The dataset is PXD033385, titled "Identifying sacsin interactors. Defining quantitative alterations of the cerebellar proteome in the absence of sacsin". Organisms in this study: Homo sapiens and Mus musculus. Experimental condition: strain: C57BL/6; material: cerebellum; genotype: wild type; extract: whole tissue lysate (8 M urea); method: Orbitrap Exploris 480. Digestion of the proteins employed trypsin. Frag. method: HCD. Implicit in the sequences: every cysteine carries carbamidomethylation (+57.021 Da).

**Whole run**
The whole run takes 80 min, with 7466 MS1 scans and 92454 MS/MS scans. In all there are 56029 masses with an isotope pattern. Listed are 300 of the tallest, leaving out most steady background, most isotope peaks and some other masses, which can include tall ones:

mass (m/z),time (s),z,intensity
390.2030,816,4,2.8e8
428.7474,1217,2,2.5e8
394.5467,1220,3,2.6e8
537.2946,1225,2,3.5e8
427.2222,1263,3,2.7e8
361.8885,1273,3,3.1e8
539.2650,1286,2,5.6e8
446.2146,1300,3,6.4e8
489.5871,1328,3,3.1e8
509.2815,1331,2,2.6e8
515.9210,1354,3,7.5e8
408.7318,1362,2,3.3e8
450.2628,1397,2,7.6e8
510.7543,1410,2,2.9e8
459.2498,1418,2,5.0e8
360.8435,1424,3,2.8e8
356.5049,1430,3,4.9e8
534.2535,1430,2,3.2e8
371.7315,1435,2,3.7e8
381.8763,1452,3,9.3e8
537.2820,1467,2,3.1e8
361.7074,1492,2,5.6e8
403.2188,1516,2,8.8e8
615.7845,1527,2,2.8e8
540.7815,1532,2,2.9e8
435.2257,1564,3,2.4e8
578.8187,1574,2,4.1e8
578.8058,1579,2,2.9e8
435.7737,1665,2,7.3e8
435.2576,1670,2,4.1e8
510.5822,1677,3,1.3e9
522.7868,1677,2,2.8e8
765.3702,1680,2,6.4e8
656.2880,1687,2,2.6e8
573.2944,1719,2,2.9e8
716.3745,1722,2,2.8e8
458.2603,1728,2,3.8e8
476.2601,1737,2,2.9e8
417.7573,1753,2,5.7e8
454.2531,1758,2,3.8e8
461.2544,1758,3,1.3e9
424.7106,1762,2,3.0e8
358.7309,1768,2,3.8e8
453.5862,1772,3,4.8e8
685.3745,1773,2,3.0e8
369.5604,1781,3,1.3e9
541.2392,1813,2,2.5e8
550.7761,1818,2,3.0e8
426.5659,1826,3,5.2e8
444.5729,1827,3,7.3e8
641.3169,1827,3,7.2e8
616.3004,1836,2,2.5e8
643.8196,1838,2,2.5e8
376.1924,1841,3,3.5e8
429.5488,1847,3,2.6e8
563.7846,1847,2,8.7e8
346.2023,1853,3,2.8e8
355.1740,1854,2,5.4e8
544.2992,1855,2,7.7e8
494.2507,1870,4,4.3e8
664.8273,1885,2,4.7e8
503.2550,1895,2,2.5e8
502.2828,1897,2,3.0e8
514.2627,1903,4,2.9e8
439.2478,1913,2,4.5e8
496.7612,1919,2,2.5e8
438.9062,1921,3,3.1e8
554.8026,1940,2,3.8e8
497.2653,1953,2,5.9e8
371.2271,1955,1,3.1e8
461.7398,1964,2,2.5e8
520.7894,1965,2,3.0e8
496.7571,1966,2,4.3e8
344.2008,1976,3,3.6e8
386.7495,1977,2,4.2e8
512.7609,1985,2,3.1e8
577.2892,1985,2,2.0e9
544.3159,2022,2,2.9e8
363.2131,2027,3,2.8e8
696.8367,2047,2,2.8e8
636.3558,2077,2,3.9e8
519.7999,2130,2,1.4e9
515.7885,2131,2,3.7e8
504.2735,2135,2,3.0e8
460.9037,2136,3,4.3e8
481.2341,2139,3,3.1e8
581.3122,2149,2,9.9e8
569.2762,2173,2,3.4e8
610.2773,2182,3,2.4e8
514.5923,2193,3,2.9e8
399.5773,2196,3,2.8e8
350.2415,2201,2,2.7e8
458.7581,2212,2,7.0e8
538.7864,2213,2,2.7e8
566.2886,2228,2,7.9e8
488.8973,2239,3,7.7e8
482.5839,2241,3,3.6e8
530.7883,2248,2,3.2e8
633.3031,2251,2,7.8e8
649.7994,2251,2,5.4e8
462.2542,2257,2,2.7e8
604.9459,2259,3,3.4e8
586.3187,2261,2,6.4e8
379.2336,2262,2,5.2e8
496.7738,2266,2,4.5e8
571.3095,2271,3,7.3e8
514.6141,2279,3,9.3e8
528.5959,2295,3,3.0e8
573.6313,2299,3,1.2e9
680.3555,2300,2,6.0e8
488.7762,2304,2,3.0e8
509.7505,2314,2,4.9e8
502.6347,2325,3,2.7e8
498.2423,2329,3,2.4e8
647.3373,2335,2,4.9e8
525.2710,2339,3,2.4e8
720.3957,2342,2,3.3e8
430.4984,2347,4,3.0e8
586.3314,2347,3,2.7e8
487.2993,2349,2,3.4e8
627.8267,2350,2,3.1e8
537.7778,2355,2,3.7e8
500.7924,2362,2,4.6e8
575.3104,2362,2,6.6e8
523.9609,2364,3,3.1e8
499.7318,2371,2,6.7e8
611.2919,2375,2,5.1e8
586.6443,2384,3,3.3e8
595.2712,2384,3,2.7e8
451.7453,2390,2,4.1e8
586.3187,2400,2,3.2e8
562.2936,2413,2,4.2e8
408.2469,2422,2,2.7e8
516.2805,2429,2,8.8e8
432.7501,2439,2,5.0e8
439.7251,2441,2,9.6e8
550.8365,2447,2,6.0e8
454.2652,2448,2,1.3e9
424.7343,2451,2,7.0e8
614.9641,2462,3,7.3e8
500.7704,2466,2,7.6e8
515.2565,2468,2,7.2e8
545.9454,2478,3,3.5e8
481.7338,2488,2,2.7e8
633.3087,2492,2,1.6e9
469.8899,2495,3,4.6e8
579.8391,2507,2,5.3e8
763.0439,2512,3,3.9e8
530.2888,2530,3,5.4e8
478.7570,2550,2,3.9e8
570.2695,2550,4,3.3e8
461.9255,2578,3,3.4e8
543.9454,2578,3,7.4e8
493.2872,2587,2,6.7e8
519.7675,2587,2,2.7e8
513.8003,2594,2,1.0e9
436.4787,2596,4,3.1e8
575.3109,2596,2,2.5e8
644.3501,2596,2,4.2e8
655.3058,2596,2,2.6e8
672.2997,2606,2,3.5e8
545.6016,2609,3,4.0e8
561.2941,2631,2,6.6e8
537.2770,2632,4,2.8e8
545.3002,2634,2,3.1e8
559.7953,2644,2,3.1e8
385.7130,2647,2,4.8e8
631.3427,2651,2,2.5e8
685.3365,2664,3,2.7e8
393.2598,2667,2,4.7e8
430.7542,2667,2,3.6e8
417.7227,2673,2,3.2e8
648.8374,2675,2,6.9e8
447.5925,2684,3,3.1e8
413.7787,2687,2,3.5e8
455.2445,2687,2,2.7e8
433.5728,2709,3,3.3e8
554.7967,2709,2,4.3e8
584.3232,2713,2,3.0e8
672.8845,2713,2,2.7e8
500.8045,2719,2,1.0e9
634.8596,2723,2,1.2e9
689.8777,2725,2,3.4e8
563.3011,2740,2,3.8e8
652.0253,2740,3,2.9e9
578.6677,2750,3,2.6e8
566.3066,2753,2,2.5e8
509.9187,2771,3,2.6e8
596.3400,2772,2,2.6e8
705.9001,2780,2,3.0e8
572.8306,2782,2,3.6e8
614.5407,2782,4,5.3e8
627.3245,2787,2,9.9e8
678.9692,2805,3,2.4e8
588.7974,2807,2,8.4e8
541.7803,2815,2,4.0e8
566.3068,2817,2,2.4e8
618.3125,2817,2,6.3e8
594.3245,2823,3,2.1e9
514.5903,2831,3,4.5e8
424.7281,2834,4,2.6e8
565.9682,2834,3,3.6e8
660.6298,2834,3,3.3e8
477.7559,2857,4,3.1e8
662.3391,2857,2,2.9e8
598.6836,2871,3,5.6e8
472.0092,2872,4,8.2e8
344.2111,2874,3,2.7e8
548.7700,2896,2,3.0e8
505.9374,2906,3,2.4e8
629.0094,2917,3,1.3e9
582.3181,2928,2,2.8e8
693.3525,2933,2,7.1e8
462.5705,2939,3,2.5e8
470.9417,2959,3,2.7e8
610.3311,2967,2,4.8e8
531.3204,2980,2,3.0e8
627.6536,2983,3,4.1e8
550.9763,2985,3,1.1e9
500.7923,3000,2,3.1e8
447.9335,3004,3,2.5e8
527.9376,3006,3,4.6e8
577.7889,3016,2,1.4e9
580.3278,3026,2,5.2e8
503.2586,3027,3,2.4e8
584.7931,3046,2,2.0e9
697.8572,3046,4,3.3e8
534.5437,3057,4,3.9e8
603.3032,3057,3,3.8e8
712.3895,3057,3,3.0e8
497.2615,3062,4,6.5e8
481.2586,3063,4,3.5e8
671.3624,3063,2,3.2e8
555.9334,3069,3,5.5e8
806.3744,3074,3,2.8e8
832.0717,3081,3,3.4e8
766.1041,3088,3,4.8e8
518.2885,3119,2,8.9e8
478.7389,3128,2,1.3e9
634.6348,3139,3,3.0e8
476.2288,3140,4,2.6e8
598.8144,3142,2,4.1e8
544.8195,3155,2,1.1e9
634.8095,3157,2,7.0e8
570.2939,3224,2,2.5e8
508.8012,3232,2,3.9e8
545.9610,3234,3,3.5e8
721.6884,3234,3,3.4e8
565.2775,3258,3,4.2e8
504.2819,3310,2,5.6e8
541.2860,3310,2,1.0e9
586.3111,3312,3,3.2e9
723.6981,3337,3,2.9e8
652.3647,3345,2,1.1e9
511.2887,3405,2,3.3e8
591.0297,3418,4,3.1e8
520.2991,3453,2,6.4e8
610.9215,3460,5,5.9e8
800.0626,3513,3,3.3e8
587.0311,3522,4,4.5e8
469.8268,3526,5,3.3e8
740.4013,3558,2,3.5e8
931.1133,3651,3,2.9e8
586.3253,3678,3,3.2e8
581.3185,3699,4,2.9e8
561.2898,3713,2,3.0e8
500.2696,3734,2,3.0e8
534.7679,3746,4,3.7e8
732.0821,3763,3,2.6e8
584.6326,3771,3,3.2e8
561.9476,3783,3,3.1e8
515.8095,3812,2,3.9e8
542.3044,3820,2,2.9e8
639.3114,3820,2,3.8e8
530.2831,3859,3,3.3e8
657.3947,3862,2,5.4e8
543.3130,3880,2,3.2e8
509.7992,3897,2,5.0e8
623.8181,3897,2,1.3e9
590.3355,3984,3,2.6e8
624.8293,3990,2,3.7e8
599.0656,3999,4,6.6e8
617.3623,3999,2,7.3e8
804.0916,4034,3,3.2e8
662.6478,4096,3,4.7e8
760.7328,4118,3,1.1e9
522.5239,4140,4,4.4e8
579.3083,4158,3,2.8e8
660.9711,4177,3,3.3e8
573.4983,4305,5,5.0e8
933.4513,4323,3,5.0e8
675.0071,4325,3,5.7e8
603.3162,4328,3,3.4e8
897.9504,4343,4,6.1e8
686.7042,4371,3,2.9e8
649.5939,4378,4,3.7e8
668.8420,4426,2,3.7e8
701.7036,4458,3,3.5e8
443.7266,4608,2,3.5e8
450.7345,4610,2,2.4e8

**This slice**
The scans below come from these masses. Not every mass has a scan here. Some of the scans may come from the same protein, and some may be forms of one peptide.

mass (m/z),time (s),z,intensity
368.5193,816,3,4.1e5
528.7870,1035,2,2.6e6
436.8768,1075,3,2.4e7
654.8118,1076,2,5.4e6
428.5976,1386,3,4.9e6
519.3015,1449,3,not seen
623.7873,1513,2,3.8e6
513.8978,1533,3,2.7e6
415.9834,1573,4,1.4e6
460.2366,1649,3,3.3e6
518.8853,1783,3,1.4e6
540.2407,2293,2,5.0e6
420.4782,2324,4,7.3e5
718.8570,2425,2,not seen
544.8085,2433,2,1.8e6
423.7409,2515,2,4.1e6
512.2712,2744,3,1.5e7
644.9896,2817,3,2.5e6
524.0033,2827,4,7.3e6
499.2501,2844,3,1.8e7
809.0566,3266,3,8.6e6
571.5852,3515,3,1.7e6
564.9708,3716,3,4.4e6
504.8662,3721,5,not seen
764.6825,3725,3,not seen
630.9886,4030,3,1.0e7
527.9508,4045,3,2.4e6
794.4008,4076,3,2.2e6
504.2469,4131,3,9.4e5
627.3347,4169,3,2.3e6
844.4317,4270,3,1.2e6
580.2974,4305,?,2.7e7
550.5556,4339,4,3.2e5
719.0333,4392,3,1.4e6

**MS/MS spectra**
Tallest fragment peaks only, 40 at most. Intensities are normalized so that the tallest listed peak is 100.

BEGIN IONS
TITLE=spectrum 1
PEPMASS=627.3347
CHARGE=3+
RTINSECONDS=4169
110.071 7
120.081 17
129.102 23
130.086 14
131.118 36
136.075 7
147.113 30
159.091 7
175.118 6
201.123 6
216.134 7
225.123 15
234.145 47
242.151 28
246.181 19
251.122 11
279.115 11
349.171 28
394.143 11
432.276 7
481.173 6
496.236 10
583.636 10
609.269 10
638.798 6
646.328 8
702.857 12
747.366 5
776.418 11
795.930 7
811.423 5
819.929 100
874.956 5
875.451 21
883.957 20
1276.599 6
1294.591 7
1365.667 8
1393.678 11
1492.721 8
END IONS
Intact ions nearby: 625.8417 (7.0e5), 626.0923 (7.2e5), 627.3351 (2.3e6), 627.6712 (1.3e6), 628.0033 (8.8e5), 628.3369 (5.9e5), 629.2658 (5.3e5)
Ion assignments: {"y1 +K": 147.113, "y2 +V": 246.181, "y4 +SV": 432.276, "y11++": 646.328, "y13++ +FI": 776.418, "y14++ +S": 819.929, "y15++ +Q": 883.957, "b2 +IQ": 242.151, "y1-H2O": 129.102, "y1-NH3": 130.086, "y14-NH3++": 811.423, "y15-H2O++": 874.956, "y15-NH3++": 875.451, "b2-NH3": 225.123, "internal SL": 201.123, "immonium F": 120.081}
Top candidate: IQSFINRMEESLSVVK
Certainty: fairly high
Protein: Vacuolar fusion protein CCZ1 homolog (Ccz1, Q8C1Y8)

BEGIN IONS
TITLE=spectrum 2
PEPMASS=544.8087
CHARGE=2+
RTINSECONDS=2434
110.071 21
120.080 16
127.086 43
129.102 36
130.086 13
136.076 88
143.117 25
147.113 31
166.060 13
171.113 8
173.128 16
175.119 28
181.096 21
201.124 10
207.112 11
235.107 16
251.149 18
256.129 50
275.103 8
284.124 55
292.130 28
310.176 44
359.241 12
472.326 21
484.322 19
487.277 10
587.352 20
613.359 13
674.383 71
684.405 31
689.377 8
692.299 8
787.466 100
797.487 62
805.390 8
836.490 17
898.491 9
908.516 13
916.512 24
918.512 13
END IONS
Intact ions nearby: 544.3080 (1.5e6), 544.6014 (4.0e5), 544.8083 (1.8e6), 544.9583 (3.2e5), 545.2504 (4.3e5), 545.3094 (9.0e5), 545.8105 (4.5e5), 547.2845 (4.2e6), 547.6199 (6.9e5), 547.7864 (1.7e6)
Ion assignments: {"y1 +R": 175.119, "y4 +PVI": 484.322, "y6 +AE": 684.405, "y7 +L": 797.487, "b2 +YQ": 292.130, "y8-NH3": 908.516, "b2-NH3": 275.103, "immonium Y": 136.076}
Top candidate: YQLAEPVIR
Certainty: high
Protein: 480-kDa ankyrinG (Ank3, W6PPR4)

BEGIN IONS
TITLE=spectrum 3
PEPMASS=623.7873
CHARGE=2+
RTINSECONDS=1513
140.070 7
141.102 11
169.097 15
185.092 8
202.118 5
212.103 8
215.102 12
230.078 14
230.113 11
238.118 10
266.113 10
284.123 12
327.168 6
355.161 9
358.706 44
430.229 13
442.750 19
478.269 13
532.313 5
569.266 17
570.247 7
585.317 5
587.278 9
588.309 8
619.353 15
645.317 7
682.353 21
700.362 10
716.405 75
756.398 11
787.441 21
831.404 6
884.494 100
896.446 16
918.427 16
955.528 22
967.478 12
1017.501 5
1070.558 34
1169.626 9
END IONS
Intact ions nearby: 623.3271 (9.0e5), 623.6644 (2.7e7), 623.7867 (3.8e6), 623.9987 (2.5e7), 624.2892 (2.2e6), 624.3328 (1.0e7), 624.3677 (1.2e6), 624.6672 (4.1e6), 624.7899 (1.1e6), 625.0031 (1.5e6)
Ion assignments: {"y4": 430.229, "y6 +SQ": 645.317, "y7 +W": 831.404, "y8 +S": 918.427, "y9 +V": 1017.501, "b2 +ND": 230.078}
Top candidate: NDVSWSQPGEK
Certainty: fairly high
Protein: Phosphatidylinositol-binding clathrin assembly protein (Picalm, Q7M6Y3)
Another precursor seems to contribute: QTAASAGLVDAPAPSAASRK (3+), giving b2 230.113, b7 587.278, y6 619.353, b8 700.362, y7 716.405, y8 787.441, y9 884.494, y10 955.528, y11 1070.558, y12 1169.626

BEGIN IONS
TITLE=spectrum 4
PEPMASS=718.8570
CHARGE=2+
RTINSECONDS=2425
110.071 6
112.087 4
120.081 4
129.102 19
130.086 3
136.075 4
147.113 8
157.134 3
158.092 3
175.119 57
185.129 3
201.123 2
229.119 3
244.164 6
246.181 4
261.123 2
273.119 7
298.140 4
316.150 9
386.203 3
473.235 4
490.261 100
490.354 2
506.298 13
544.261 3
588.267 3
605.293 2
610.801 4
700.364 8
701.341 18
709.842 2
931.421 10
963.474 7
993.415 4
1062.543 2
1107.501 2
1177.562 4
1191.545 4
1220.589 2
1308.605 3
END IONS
Ion assignments: {"y1 +K": 147.113, "y2 +V": 246.181, "y4 +PY": 506.298, "y9": 963.474, "y10 +V": 1062.543, "y11 +D": 1177.562, "y12 +M": 1308.605, "b9": 931.421, "b11 +PY": 1191.545, "y1-H2O": 129.102, "y1-NH3": 130.086, "y9-H2O++": 473.235, "precursor-H2O++": 709.842, "immonium Y": 136.075}
Top candidate: KMDVGGLS(+27.99)DPYVK
Certainty: fairly high
Protein: Synaptotagmin-1 (Syt1, P46096) (or a close relative)

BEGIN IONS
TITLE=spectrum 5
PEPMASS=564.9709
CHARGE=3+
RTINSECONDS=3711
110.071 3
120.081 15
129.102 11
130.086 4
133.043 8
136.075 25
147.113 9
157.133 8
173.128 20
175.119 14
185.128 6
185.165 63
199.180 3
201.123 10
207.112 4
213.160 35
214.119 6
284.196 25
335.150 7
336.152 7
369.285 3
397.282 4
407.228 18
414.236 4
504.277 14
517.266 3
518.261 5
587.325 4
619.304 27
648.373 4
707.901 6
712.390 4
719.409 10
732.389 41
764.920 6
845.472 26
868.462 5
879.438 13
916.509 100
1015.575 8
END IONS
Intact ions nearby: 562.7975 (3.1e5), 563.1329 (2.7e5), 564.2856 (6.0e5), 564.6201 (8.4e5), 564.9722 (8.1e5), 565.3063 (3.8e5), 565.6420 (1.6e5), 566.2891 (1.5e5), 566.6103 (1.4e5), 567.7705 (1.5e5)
Ion assignments: {"y1 +K": 147.113, "y3 +PY": 407.228, "y5 +LQ": 648.373, "y6 +A": 719.409, "y7 +C": 879.438, "b2 +TV": 201.123, "b4 +VN": 414.236, "y1-H2O": 129.102, "y1-NH3": 130.086, "y4-NH3": 518.261, "a2": 173.128, "immonium C(cam)": 133.043, "immonium Y": 136.075}
Top candidate: TVVNISSLCALQPYK
Certainty: high
Protein: Sepiapterin reductase (Spr, Q64105)
Another precursor seems to contribute: LVALLDTLDR (2+), giving y1 175.119, b2 213.160, b3 284.196, b4 397.282, y4 504.277, y5 619.304, y6 732.389, y7 845.472, y8 916.509, y9 1015.575

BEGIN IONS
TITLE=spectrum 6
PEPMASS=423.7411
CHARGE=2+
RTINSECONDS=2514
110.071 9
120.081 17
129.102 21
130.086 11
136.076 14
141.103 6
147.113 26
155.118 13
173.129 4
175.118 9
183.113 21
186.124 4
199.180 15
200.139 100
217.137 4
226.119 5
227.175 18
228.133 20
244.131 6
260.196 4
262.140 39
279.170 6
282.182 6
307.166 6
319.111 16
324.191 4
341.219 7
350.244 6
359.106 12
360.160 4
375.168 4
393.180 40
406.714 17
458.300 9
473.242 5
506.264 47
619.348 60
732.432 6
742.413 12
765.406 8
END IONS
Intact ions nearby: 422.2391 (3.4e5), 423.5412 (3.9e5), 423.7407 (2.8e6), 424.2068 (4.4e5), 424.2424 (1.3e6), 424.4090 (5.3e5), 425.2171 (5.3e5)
Ion assignments: {"y1 +K": 147.113, "y2 +D": 262.140, "y3 +M": 393.180, "y4 +L": 506.264, "y5 +L": 619.348, "y6 +L": 732.432, "b2 +NL": 228.133, "b3 +L": 341.219, "y1-H2O": 129.102, "y1-NH3": 130.086, "y2-H2O": 244.131, "y3-H2O": 375.168, "b3-NH3": 324.191, "a2": 200.139, "internal LL-CO": 199.180, "internal LL": 227.175, "internal LMD": 360.160, "internal LLMD": 473.242}
Top candidate: NLLLMDK
Certainty: high
Protein: Ryanodine receptor 2 (Ryr2, E9Q401)

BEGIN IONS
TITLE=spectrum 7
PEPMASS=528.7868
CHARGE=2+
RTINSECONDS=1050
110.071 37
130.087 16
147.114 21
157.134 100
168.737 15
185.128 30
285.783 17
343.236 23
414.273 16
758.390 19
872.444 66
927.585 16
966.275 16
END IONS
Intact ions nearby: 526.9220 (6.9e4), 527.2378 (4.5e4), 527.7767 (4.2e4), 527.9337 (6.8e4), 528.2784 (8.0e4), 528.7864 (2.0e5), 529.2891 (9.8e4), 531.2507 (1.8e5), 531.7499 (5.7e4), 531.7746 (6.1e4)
Ion assignments: {"y1 +K": 147.114, "y3 +PV": 343.236, "y4 +A": 414.273, "y7 +SQE": 758.390, "y8 +N": 872.444, "b2 +AI": 185.128, "y1-NH3": 130.087, "a2": 157.134}
Top candidate: AINSQEAPVK
Certainty: high
Protein: Huntingtin-interacting protein 1-related protein (Hip1r, Q9JKY5)

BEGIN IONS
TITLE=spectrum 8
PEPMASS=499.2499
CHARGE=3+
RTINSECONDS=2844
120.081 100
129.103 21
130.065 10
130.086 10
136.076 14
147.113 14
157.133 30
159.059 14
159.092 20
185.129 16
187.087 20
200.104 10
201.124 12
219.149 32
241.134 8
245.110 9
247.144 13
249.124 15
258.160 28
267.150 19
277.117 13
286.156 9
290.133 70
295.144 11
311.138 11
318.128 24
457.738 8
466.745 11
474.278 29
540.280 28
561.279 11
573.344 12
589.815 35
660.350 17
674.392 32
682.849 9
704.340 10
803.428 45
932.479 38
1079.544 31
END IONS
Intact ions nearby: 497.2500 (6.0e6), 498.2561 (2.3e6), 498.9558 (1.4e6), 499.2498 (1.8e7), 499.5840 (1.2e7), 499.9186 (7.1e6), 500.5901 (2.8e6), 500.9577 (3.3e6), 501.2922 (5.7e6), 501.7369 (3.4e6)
Ion assignments: {"y1 +K": 147.113, "y4 +NGR": 474.278, "y5 +V": 573.344, "y6 +T": 674.392, "y7 +E": 803.428, "y8 +E": 932.479, "y8++": 466.745, "y9 +F": 1079.544, "y9++": 540.280, "y10++ +V": 589.815, "y11++ +W": 682.849, "b2 +MW": 318.128, "y1-H2O": 129.103, "y1-NH3": 130.086, "y8-H2O++": 457.738, "a2": 290.133, "internal TV": 201.124, "internal VF-CO": 219.149, "internal VF": 247.144, "internal FE-CO": 249.124, "internal WV-CO": 258.160, "internal FE": 277.117, "internal WV": 286.156, "immonium F": 120.081, "immonium W": 159.092}
Top candidate: MWVFEETVNGRK
Certainty: high
Protein: Glycerol-3-phosphate dehydrogenase 1-like protein (Gpd1l, Q3ULJ0)

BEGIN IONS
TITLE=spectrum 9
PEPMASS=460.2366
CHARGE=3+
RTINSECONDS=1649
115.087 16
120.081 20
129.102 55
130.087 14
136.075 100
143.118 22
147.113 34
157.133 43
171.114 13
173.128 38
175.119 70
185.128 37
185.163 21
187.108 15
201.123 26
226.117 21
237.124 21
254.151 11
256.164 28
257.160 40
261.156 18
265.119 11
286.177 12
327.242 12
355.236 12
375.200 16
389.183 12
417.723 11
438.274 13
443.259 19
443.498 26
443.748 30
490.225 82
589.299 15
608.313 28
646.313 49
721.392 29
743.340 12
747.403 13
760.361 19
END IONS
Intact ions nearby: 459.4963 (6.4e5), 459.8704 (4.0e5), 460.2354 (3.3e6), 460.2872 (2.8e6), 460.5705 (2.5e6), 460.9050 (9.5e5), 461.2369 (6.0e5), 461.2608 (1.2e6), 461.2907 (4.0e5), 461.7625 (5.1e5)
Ion assignments: {"y1 +K": 147.113, "y2 +N": 261.156, "y3 +N": 375.200, "y4 +D": 490.225, "y5 +V": 589.299, "y6 +G": 646.313, "y7 +N": 760.361, "b2 +LA": 185.128, "b3 +A": 256.164, "b4 +V": 355.236, "y1-H2O": 129.102, "y1-NH3": 130.087, "y7-NH3": 743.340, "b5-H2O": 438.274, "a2": 157.133, "internal AV-CO": 143.118, "internal AV": 171.114, "internal VT-CO": 173.128, "internal VT": 201.123, "internal TY-CO": 237.124, "internal TY": 265.119, "immonium Y": 136.075}
Top candidate: LAAVTYNGVDNNK
Certainty: high
Protein: Septin-7 (Septin7, O55131)

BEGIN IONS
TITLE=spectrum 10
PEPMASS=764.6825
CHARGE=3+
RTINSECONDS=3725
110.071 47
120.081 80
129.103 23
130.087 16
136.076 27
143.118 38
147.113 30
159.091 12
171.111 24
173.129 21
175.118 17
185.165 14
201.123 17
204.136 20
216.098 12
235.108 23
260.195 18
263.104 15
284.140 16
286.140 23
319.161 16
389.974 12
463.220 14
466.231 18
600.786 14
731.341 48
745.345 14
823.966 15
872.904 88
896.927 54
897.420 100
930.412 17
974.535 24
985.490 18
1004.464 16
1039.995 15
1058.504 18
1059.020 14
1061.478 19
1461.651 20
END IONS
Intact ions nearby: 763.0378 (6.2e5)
Ion assignments: {"y1 +K": 147.113, "y2 +G": 204.136, "y3 +D": 319.161, "y4 +F": 466.231, "y13": 1461.651, "y13++": 731.341, "y15++ +PW": 872.904, "y16++ +D": 930.412, "y18++ +DF": 1061.478, "b2 +GL": 171.111, "b3 +D": 286.140, "y1-H2O": 129.103, "y1-NH3": 130.087, "a2": 143.118, "internal DF-CO": 235.108, "internal DF": 263.104, "internal PW": 284.140, "immonium F": 120.081, "immonium W": 159.091}
Top candidate: GLDFDPWPNNRGDNEVFDGK
Certainty: fairly high
Protein: 480-kDa ankyrinG (Ank3, W6PPR4)

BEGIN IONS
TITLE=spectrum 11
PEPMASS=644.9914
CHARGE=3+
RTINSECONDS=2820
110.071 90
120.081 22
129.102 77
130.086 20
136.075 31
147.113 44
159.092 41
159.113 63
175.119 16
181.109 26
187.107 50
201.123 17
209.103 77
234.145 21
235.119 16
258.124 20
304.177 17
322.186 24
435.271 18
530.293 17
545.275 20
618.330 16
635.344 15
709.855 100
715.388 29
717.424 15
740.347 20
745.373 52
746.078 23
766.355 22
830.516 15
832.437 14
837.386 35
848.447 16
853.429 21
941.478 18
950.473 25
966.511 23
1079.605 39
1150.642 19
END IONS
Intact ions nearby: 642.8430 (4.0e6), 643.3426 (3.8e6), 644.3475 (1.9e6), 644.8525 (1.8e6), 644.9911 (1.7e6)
Ion assignments: {"y1 +K": 147.113, "y6": 766.355, "y7 +A": 837.386, "y8 +L": 950.473, "y13++": 709.855, "y14++ +A": 745.373, "b2 +SV": 187.107, "y1-H2O": 129.102, "y1-NH3": 130.086, "a2": 159.113, "immonium W": 159.092}
Top candidate: SVAWAPSGNLLATCSRDK
Certainty: fairly high
Protein: Probable cytosolic iron-sulfur protein assembly protein CIAO1 (Ciao1, Q99KN2)

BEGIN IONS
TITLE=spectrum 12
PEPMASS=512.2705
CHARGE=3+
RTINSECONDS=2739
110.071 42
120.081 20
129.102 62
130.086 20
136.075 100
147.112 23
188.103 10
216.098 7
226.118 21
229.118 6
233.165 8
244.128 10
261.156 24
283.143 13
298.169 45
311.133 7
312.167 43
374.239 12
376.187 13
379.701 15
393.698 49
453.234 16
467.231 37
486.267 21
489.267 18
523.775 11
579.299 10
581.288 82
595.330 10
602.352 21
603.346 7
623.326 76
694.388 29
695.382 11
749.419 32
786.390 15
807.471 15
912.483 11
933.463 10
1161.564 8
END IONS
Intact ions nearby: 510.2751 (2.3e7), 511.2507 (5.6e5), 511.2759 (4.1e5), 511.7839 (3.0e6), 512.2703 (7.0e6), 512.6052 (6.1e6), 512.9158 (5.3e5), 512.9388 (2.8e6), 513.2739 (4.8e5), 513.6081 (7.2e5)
Ion assignments: {"y1 +K": 147.112, "y2 +N": 261.156, "y3 +L": 374.239, "y4 +D": 489.267, "y5 +I": 602.352, "y6 +F": 749.419, "y7 +Y": 912.483, "b4": 486.267, "b5 +H": 623.326, "b5++": 312.167, "b6 +Y": 786.390, "b6++": 393.698, "b7 +F": 933.463, "b7++": 467.231, "b8++ +I": 523.775, "b9 +D": 1161.564, "b9++": 581.288, "y1-H2O": 129.102, "y1-NH3": 130.086, "y2-NH3": 244.128, "a5": 595.330, "internal ID": 229.118, "internal FID": 376.187, "immonium H": 110.071, "immonium F": 120.081, "immonium Y": 136.075}
Top candidate: DRITHYFIDLNK
Certainty: high
Protein: Phytanoyl-CoA hydroxylase-interacting protein-like (Phyhipl, Q8BGT8)

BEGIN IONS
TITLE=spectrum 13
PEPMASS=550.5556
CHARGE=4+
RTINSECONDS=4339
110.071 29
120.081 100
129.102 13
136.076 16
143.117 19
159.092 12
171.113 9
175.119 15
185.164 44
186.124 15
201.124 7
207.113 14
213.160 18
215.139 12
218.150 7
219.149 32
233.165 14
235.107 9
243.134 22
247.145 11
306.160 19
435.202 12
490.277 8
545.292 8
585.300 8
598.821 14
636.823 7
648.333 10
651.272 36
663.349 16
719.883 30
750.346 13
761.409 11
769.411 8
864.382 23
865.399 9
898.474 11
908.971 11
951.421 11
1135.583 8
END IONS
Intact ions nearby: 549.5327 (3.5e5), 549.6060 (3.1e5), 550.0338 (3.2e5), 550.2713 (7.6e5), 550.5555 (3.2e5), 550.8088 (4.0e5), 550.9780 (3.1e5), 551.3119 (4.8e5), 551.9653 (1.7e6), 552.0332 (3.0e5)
Ion assignments: {"y1 +R": 175.119, "y9": 1135.583, "y10++ +H": 636.823, "y15++": 908.971, "b2 +VL": 213.160, "a2": 185.164, "immonium H": 110.071, "immonium F": 120.081}
Top candidate: VLGIANVLFHLEQVEHPQR
Certainty: fairly high
Protein: a variant or close relative of Ryanodine receptor 2 (Ryr2, E9Q401)

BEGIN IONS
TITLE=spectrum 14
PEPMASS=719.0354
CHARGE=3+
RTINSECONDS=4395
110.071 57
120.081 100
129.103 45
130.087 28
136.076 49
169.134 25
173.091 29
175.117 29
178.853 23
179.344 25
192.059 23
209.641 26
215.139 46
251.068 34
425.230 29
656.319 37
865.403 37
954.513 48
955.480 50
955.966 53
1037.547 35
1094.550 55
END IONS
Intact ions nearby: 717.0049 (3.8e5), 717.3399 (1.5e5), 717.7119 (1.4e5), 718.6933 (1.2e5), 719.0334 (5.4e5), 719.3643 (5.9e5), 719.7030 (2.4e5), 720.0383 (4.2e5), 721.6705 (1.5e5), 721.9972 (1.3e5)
Ion assignments: -
Top candidate: no confident match

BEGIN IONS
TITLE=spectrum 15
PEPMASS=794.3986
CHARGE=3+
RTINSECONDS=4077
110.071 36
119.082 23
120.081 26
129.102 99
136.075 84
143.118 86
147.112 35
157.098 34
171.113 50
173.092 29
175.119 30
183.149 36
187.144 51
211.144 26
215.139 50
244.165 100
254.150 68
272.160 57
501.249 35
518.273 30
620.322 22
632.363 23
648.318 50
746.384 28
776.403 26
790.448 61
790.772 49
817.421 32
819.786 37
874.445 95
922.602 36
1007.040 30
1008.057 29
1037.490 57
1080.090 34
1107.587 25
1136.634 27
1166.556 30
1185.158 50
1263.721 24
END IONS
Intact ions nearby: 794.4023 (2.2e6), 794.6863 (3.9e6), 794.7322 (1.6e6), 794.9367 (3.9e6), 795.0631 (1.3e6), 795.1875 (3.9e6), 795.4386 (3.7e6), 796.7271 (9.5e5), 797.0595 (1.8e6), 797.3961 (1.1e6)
Ion assignments: {"y1 +R": 175.119, "y7": 746.384, "y8 +A": 817.421, "y9 +G": 874.445, "y10 +Y": 1037.490, "y11 +E": 1166.556, "internal AVT-H2O": 254.150, "internal AVT": 272.160, "immonium Y": 136.075}
Top candidate: KNQMDIATSLLEYGADANAVTR
Certainty: fairly high
Protein: 480-kDa ankyrinG (Ank3, W6PPR4)

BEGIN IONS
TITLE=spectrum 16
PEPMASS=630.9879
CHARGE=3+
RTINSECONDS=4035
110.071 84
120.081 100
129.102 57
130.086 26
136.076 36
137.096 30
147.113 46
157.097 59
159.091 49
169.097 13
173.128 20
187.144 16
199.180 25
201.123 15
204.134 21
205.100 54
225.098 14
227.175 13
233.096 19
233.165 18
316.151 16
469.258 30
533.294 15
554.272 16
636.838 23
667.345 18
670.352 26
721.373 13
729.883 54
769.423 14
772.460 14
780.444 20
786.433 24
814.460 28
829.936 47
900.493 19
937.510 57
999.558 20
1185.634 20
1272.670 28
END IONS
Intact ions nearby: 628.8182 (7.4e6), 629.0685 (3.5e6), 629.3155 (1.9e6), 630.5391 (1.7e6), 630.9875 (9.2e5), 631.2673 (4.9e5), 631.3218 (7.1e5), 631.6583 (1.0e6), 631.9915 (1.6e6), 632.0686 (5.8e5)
Ion assignments: {"y1 +K": 147.113, "y5": 533.294, "y8 +NRP": 900.493, "y9 +V": 999.558, "y10 +W": 1185.634, "y11 +S": 1272.670, "y11++": 636.838, "y12++ +W": 729.883, "y14++ +SL": 829.936, "b2 +TM": 233.096, "y1-H2O": 129.102, "y1-NH3": 130.086, "y7-NH3": 769.423, "a2": 205.100, "immonium W": 159.091}
Top candidate: TMSLWSWVNRPGELSK
Certainty: high
Protein: Myotubularin-related protein 9 (Mtmr9, Q9Z2D0)

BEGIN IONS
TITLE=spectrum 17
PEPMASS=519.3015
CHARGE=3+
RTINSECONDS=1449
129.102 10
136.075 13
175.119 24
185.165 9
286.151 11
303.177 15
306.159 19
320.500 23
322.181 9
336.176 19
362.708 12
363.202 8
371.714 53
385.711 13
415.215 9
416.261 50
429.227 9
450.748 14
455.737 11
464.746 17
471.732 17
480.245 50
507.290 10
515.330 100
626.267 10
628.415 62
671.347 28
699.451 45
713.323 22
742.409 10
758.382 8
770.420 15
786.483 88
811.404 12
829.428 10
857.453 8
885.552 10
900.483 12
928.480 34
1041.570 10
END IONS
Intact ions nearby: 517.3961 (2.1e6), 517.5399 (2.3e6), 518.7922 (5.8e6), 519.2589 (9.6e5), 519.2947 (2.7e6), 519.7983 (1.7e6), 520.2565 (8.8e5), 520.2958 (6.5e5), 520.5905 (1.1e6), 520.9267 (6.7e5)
Ion assignments: {"y1 +R": 175.119, "y2 +Q": 303.177, "y3 +I": 416.261, "y4 +V": 515.330, "y5 +I": 628.415, "y6 +A": 699.451, "y7 +S": 786.483, "y8 +V": 885.552, "b5": 671.347, "b5++": 336.176, "b6 +V": 770.420, "b6++": 385.711, "b7 +S": 857.453, "b7++": 429.227, "b8 +A": 928.480, "b8++": 464.746, "b9 +I": 1041.570, "y2-NH3": 286.151, "b8-H2O++": 455.737, "a8": 900.483}
Top candidate: RKQEEVSAIVIQR
Certainty: high
Protein: Sodium channel protein type 2 subunit alpha (Scn2a, B1AWN6)

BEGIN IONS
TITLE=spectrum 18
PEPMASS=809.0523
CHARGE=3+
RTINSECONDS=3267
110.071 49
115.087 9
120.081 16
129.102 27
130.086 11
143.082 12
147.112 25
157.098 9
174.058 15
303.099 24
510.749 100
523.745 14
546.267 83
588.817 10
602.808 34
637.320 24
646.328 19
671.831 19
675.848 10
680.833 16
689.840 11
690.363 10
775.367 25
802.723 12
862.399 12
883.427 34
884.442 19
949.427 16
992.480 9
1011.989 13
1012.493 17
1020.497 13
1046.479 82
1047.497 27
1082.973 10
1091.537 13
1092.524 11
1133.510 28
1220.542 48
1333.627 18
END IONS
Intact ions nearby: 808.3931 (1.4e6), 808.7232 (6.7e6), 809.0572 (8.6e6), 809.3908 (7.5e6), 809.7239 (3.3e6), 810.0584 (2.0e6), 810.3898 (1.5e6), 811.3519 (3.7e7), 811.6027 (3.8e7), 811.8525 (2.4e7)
Ion assignments: {"y1 +K": 147.112, "y6": 775.367, "y7 +S": 862.399, "y8 +S": 949.427, "y9 +P": 1046.479, "y9++": 523.745, "y10 +S": 1133.510, "y11 +S": 1220.542, "y12 +L": 1333.627, "y18++": 1011.989, "b9": 1092.524, "y1-H2O": 129.102, "y1-NH3": 130.086, "internal PRLDHA": 690.363, "immonium H": 110.071, "y18++ isotope": 1012.493}
Top candidate: (+43.01)-MEVPRLDHALSSPSSPCEEIK
Certainty: low
Protein: Phytanoyl-CoA hydroxylase-interacting protein-like (Phyhipl, Q8BGT8), if the peptide is right

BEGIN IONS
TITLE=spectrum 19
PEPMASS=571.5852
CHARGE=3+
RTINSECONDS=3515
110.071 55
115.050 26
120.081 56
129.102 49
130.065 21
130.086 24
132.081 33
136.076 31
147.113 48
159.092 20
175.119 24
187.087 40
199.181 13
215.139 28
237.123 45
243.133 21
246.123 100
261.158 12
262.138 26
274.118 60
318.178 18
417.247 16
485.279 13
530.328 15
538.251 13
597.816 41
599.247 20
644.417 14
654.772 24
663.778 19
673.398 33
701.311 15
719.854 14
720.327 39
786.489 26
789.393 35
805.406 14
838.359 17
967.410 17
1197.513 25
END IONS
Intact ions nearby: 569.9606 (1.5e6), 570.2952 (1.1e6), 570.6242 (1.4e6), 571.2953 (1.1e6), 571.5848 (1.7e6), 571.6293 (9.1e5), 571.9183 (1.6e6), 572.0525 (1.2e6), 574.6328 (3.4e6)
Ion assignments: {"y1 +K": 147.113, "y2 +D": 262.138, "y4 +FE": 538.251, "y5 +Y": 701.311, "y6 +H": 838.359, "y7 +E": 967.410, "y9 +TE": 1197.513, "y9++": 599.247, "y10++ +E": 663.778, "y11++ +I": 720.327, "b2 +SW": 274.118, "y1-H2O": 129.102, "y1-NH3": 130.086, "y3-H2O++": 187.087, "y10-H2O++": 654.772, "a2": 246.123, "internal IE-CO": 215.139, "internal IE": 243.133, "immonium H": 110.071, "immonium F": 120.081, "immonium Y": 136.076, "immonium W": 159.092}
Top candidate: SWIETEEHYFEDK
Certainty: high
Protein: Ryanodine receptor 2 (Ryr2, E9Q401)

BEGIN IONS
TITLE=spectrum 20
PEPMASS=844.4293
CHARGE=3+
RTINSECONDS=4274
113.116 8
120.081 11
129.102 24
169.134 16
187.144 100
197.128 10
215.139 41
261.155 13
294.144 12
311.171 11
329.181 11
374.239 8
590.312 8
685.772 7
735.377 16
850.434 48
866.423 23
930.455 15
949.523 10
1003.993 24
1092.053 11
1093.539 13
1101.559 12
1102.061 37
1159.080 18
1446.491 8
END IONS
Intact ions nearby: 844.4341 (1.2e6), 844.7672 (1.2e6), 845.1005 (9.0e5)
Ion assignments: {"y3 +GGK": 261.155, "y4 +L": 374.239, "y6 +SE": 590.312, "y8 +P(+15.99)Y": 866.423, "y16++": 930.455, "y17++ +F": 1003.993, "y19++ +PV": 1102.061, "y20++ +N": 1159.080, "b2 +TL": 215.139, "b3 +N": 329.181, "y1-H2O": 129.102, "y19-NH3++": 1093.539, "b2-H2O": 197.128, "b3-H2O": 311.171, "a2": 187.144, "immonium F": 120.081}
Top candidate: TLNPVFNEQFTFKVP(+15.99)YSELGGK
Certainty: very low
Protein: Synaptotagmin-1 (Syt1, P46096), if the peptide is right

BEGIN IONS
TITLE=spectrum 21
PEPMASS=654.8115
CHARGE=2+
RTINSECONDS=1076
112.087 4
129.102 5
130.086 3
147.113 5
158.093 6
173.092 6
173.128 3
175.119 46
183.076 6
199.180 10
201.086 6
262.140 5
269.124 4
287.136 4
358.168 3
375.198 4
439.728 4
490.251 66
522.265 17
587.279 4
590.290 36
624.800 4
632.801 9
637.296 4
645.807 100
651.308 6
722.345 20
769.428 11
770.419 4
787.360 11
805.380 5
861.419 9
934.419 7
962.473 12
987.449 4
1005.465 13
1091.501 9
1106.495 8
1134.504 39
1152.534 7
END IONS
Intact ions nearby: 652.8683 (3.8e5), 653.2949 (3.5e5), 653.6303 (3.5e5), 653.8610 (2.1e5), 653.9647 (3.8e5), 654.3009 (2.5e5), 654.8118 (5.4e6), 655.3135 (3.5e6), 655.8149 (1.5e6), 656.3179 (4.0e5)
Ion assignments: {"y1 +R": 175.119, "y3 +AE": 375.198, "y4 +F": 522.265, "y5 +E": 651.308, "y6 +A": 722.345, "y7++ +R": 439.728, "y8++ +T": 490.251, "y10++ +AE": 590.290, "b2 +EA": 201.086, "b5 +ETR": 587.279, "b7 +AE": 787.360, "b8 +F": 934.419, "b9 +A": 1005.465, "b10 +E": 1134.504, "y1-NH3": 158.093, "y2-NH3": 287.136, "y3-NH3": 358.168, "y7-NH3": 861.419, "y8-NH3": 962.473, "y9-NH3": 1091.501, "b2-H2O": 183.076, "b9-H2O": 987.449, "a2": 173.092, "precursor-H2O++": 645.807, "immonium R-NH3": 112.087}
Top candidate: EAETRAEFAER
Certainty: high
Protein: Tropomyosin alpha-1 chain (Tpm1, P58771) (or a close relative)

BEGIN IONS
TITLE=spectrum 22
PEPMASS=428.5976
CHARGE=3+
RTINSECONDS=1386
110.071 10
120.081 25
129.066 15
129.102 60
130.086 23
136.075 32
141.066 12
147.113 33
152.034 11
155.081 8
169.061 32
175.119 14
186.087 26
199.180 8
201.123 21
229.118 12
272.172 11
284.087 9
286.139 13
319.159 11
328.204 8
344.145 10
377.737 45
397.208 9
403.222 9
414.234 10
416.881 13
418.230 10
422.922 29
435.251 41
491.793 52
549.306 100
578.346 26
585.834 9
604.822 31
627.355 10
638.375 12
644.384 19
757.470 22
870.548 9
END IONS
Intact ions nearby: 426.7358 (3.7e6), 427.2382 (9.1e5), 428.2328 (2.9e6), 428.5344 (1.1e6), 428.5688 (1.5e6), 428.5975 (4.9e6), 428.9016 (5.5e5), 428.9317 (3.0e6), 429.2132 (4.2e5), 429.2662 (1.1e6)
Ion assignments: {"y1 +K": 147.113, "y5": 644.384, "y6 +L": 757.470, "y7 +L": 870.548, "y10++ +GDL": 578.346, "b4": 414.234, "y1-H2O": 129.102, "y1-NH3": 130.086, "y5-NH3": 627.355, "b4-NH3": 397.208, "precursor-NH3+++": 422.922, "internal GDL": 286.139}
Top candidate: KGDLLLNRVQK
Certainty: high
Protein: 26S proteasome non-ATPase regulatory subunit 6 (Psmd6, Q99JI4)

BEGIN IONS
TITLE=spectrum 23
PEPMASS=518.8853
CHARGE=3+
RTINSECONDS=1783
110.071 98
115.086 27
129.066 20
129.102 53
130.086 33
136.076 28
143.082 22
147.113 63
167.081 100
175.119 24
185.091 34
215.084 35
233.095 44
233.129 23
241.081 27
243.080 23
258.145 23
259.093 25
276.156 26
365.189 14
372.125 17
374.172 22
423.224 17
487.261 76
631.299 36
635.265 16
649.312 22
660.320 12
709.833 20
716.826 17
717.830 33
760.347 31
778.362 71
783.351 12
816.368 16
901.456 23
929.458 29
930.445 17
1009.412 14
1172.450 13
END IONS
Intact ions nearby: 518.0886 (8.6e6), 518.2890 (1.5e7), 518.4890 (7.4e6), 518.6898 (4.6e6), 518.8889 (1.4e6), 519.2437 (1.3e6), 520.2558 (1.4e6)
Ion assignments: {"y1 +K": 147.113, "y8": 1009.412, "y9 +Y": 1172.450, "y10++ +P": 635.265, "y1-H2O": 129.102, "y1-NH3": 130.086, "b4-H2O": 365.189, "a3": 258.145, "immonium H": 110.071, "immonium Y": 136.076}
Top candidate: DGLPYCEADYHSK
Certainty: medium
Lower-ranked matches: SESPCESQYPNEK, very low
Another sequence also explains some of the peaks.
Protein: Actin-binding LIM protein 2 (Ablim2, Q8BL65), if the peptide is right

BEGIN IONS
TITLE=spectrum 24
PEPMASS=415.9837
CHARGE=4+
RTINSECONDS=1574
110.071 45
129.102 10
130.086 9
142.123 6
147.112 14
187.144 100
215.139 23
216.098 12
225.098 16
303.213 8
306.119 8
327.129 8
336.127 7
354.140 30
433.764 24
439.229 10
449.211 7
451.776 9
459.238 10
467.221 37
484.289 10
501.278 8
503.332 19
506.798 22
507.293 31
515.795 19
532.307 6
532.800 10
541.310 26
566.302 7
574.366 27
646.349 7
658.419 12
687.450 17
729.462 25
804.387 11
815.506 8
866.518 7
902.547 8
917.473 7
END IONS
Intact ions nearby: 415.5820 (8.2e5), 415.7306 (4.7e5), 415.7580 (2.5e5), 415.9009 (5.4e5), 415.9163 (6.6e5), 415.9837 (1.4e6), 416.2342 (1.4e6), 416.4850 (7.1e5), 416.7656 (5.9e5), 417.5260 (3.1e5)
Ion assignments: {"y1 +K": 147.112, "y2 +R": 303.213, "y5 +ELL": 658.419, "y6 +A": 729.462, "y7 +H": 866.518, "y7++": 433.764, "y8++ +T": 484.289, "y9++ +N": 541.310, "b2 +HS": 225.098, "b3 +E": 354.140, "b4 +L": 467.221, "y1-H2O": 129.102, "y1-NH3": 130.086, "y9-H2O++": 532.307, "y9-NH3++": 532.800, "b3-H2O": 336.127, "b4-H2O": 449.211, "a4": 439.229, "internal NT": 216.098, "immonium H": 110.071}
Top candidate: HSELINTHAELLRK
Certainty: high
Protein: Huntingtin-interacting protein 1-related protein (Hip1r, Q9JKY5)
Another precursor seems to contribute: TLQSQLATVRK (3+), giving b2 215.139, y4 503.332, y5 574.366, y6 687.450, y7 815.506

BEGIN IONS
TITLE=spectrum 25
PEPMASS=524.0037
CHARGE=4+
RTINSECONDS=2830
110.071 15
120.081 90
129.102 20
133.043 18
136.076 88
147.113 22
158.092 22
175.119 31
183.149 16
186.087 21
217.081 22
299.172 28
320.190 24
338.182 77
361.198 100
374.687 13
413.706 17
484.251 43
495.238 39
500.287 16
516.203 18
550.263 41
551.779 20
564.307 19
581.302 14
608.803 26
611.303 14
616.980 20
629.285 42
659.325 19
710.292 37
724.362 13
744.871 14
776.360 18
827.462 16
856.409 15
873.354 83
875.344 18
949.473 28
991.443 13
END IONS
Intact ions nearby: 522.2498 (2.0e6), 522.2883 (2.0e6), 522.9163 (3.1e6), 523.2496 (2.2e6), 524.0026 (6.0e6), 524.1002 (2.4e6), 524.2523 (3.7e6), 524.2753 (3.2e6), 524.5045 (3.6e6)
Ion assignments: {"y1 +R": 175.119, "y2 +W": 361.198, "y6++": 413.706, "y7++ +Y": 495.238, "y8++ +L": 551.779, "y9++ +N": 608.803, "y10++ +T": 659.325, "y14+++": 616.980, "b4": 516.203, "b5 +I": 629.285, "b6 +F": 776.360, "b8 +TN": 991.443, "y1-NH3": 158.092, "a2": 217.081, "immonium H": 110.071, "immonium F": 120.081, "immonium Y": 136.076}
Top candidate: DEDRIFTNLYGRHDWR
Certainty: high
Protein: NADH dehydrogenase [ubiquinone] flavoprotein 1, mitochondrial (Ndufv1, Q91YT0)
Another precursor seems to contribute: NALANPLYCPDYR (3+), giving b2 186.087, b3 299.172, y2 338.182, b5 484.251, y4 550.263, b6 581.302, y5 710.292, y6 873.354

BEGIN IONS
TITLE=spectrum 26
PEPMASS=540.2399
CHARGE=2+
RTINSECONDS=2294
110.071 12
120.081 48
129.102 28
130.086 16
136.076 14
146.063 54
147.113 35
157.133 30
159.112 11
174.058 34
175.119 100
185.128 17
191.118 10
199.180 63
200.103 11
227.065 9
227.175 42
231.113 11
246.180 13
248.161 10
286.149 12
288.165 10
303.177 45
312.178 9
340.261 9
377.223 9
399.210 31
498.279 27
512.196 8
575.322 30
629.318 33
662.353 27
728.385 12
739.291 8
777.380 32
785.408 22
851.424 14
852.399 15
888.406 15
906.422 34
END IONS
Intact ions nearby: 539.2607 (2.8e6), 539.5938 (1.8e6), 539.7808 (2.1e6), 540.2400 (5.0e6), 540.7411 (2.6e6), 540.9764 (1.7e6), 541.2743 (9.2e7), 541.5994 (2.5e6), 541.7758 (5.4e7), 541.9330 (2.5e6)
Ion assignments: {"y1 +K": 147.113, "y2 +V": 246.180, "y3 +M": 377.223, "y5 +PT": 575.322, "y5++": 288.165, "y6 +S": 662.353, "y7 +D": 777.380, "y8 +E": 906.422, "b1 +(+42.01)-M": 174.058, "y1-H2O": 129.102, "y1-NH3": 130.086, "y8-H2O": 888.406, "a1": 146.063}
Top candidate: (+42.01)-MEDSPTMVK
Certainty: high
Protein: Urea transporter 1 (Slc14a1, Q8VHL0)

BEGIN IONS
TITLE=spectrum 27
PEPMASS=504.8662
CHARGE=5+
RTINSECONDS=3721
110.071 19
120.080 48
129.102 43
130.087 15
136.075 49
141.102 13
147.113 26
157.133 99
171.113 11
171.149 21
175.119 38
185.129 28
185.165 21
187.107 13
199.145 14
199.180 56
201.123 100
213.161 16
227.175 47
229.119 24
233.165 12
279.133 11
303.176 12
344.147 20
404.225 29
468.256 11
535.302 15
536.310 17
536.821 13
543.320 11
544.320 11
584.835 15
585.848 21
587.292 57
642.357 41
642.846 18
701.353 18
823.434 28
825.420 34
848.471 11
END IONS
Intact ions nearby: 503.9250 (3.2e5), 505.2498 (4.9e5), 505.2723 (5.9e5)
Ion assignments: {"y1 +R": 175.119, "y2 +Q": 303.176, "y7": 848.471, "y8++ +S": 468.256, "b10++": 587.292, "b12++ +LD": 701.353, "immonium H": 110.071, "immonium F": 120.080}
Top candidate: RRGIEFPMADLDALSPIHTPQR
Certainty: fairly high
Protein: TOM1-like protein 2 (Tom1l2, Q5SRX1)

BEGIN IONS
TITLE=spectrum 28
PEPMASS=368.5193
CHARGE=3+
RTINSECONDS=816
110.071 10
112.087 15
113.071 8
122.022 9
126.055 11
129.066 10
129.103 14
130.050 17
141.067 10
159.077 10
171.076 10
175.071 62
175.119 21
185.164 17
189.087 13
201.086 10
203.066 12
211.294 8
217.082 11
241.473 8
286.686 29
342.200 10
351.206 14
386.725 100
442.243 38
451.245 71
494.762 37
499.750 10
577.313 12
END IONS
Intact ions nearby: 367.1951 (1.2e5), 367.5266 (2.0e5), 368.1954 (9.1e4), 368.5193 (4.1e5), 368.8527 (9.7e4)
Ion assignments: {"y1 +R": 175.119, "y4++ +LQR": 286.686, "y5++ +E": 351.206, "y6++ +A": 386.725, "y7++ +E": 451.245, "y8++ +S": 494.762, "b2 +DS": 203.066, "y5-H2O++": 342.200, "a2": 175.071, "internal SE-CO": 189.087, "internal EA": 201.086, "internal SE": 217.082, "immonium R-NH3": 112.087}
Top candidate: DSEAELQRR
Certainty: high
Protein: Septin-7 (Septin7, O55131)

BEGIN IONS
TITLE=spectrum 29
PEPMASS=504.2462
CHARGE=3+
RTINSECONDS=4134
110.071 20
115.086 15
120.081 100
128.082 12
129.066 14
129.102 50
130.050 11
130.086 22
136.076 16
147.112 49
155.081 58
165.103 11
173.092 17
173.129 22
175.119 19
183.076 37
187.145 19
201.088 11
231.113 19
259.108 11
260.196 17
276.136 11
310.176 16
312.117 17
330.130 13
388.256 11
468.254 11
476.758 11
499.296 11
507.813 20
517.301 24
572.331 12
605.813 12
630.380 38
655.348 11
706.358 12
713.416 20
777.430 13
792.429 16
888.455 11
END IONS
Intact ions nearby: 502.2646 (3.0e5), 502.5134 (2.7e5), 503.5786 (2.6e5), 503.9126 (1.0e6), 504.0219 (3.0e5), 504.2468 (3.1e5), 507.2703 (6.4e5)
Ion assignments: {"y1 +K": 147.112, "y2 +L": 260.196, "y3 +Q": 388.256, "y4 +E": 517.301, "y5 +L": 630.380, "y6 +M(+15.99)": 777.430, "b2 +EA": 201.088, "b3 +E": 330.130, "y1-H2O": 129.102, "y1-NH3": 130.086, "y4-H2O": 499.296, "y6-CH4SO": 713.416, "y7-NH3": 888.455, "b2-H2O": 183.076, "b3-H2O": 312.117, "a2": 173.092, "internal FQ": 276.136, "immonium F": 120.081}
Top candidate: EAEFQQM(+15.99)LEQLK isolated at M+1
Certainty: medium
Lower-ranked matches: EAEFQQM(+15.99)IEQLK isolated at M+1, very low
These differ only by I and L, which have the same mass.
Protein: Sodium channel protein type 2 subunit alpha (Scn2a, B1AWN6) (or a close relative)

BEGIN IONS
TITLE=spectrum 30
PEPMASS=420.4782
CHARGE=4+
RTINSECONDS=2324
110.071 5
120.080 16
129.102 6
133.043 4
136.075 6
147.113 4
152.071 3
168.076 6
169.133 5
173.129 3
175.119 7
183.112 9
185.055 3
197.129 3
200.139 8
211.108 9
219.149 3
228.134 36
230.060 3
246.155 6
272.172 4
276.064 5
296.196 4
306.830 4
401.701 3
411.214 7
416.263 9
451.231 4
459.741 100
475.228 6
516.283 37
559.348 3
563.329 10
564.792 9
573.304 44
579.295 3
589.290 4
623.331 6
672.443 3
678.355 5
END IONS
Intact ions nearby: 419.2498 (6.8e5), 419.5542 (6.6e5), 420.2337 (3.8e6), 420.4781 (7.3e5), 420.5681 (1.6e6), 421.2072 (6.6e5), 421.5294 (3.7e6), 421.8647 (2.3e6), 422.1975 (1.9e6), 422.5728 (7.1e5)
Ion assignments: -
Top candidate: no confident match

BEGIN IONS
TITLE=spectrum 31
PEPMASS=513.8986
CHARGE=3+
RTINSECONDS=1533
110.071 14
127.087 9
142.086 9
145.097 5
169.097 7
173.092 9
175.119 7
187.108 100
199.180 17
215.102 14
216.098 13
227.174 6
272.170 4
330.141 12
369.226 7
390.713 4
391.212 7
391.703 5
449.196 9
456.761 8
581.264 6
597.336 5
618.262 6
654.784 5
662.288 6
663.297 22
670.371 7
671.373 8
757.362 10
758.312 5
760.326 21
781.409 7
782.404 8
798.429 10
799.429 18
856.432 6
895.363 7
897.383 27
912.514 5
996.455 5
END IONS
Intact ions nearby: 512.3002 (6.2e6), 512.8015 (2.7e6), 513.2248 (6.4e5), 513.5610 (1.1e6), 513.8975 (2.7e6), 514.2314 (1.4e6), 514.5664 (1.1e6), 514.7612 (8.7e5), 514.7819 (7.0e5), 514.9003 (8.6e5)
Ion assignments: -
Top candidate: no confident match

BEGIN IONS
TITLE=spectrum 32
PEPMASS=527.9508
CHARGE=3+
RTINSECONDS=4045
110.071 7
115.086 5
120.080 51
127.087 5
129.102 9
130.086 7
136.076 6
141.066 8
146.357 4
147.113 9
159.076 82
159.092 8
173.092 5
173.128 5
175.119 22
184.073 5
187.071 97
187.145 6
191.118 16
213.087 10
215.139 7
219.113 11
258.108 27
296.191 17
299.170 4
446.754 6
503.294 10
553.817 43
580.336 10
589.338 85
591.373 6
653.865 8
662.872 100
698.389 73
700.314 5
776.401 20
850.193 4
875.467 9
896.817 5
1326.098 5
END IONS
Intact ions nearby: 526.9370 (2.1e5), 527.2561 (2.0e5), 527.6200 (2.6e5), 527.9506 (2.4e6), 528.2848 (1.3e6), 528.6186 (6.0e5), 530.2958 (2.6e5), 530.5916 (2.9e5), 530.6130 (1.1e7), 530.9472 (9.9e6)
Ion assignments: {"y1 +R": 175.119, "y4 +RFL": 591.373, "y4++": 296.191, "y7++ +VSD": 446.754, "y8++ +L": 503.294, "y9++ +T": 553.817, "y10++ +A": 589.338, "y11++ +F": 662.872, "y12++ +A": 698.389, "b2 +DA": 187.071, "b3 +A": 258.108, "y6-NH3": 776.401, "y7-NH3": 875.467, "y10-H2O++": 580.336, "y11-H2O++": 653.865, "a2": 159.076, "internal AT": 173.092, "internal TL-CO": 187.145, "internal AF-CO": 191.118, "internal TL": 215.139, "internal AF": 219.113, "immonium F": 120.080}
Top candidate: DAAFATLVSDRFLR
Certainty: high
Protein: Nuclear pore complex protein Nup85 (Nup85, Q8R480)

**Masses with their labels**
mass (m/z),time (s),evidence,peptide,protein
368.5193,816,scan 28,DSEAELQRR,Septin7
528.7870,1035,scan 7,AINSQEAPVK,Hip1r
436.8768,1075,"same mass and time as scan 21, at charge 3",EAETRAEFAER,Tpm1 (or a close relative)
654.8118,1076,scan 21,EAETRAEFAER,Tpm1 (or a close relative)
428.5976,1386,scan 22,KGDLLLNRVQK,Psmd6
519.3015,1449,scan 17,RKQEEVSAIVIQR,Scn2a
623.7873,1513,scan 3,NDVSWSQPGEK,Picalm
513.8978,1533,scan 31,unlabelled,-
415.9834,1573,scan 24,HSELINTHAELLRK,Hip1r
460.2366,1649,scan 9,LAAVTYNGVDNNK,Septin7
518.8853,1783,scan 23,DGLPYCEADYHSK (uncertain),"Ablim2, if the peptide is right"
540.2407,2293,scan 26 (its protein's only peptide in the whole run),(+42.01)-MEDSPTMVK,Slc14a1 (rests on one peptide)
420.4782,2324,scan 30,unlabelled,-
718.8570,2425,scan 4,KMDVGGLS(+27.99)DPYVK,Syt1 (or a close relative)
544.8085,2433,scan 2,YQLAEPVIR,Ank3
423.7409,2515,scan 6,NLLLMDK,Ryr2
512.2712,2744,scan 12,DRITHYFIDLNK,Phyhipl
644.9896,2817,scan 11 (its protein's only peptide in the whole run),SVAWAPSGNLLATCSRDK,Ciao1 (rests on one peptide)
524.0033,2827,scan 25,DEDRIFTNLYGRHDWR,Ndufv1
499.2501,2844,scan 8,MWVFEETVNGRK,Gpd1l
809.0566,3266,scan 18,(+43.01)-MEVPRLDHALSSPSSPCEEIK (uncertain),"Phyhipl, if the peptide is right"
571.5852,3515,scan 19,SWIETEEHYFEDK,Ryr2
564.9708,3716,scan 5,TVVNISSLCALQPYK,Spr
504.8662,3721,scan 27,RRGIEFPMADLDALSPIHTPQR,Tom1l2
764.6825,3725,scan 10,GLDFDPWPNNRGDNEVFDGK,Ank3
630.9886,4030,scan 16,TMSLWSWVNRPGELSK,Mtmr9
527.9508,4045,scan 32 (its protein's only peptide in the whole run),DAAFATLVSDRFLR,Nup85 (rests on one peptide)
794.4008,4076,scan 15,KNQMDIATSLLEYGADANAVTR,Ank3
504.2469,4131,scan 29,EAEFQQM(+15.99)LEQLK isolated at M+1 (I or L uncertain),Scn2a (or a close relative)
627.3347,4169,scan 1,IQSFINRMEESLSVVK,Ccz1
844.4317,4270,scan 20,TLNPVFNEQFTFKVP(+15.99)YSELGGK (only a guess),"Syt1, if the peptide is right"
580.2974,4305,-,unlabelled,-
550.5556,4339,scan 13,VLGIANVLFHLEQVEHPQR,a variant or close relative of Ryr2
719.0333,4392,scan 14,unlabelled,-

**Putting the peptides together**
- Scans 2, 10 and 15: 3 peptides of 480-kDa ankyrinG (Ank3, W6PPR4). These scans cover residues 641-662, 3267-3275 and 3512-3531 of its 4332 residues.
- Scans 6, 13 and 19: 3 peptides of Ryanodine receptor 2 (Ryr2, E9Q401) or of its close relatives.
- Scans 7 and 24: 2 peptides of Huntingtin-interacting protein 1-related protein (Hip1r, Q9JKY5). These scans cover residues 38-47 and 454-467 of its 1068 residues.
- Scans 9 and 28: 2 peptides of Septin-7 (Septin7, O55131). These scans cover residues 313-325 and 373-381 of its 436 residues.
- Scans 17 and 29: 2 peptides of Sodium channel protein type 2 subunit alpha (Scn2a, B1AWN6). These scans cover residues 443-454 and 1903-1915 of its 2006 residues. 1 of the peptides could also come from a close relative.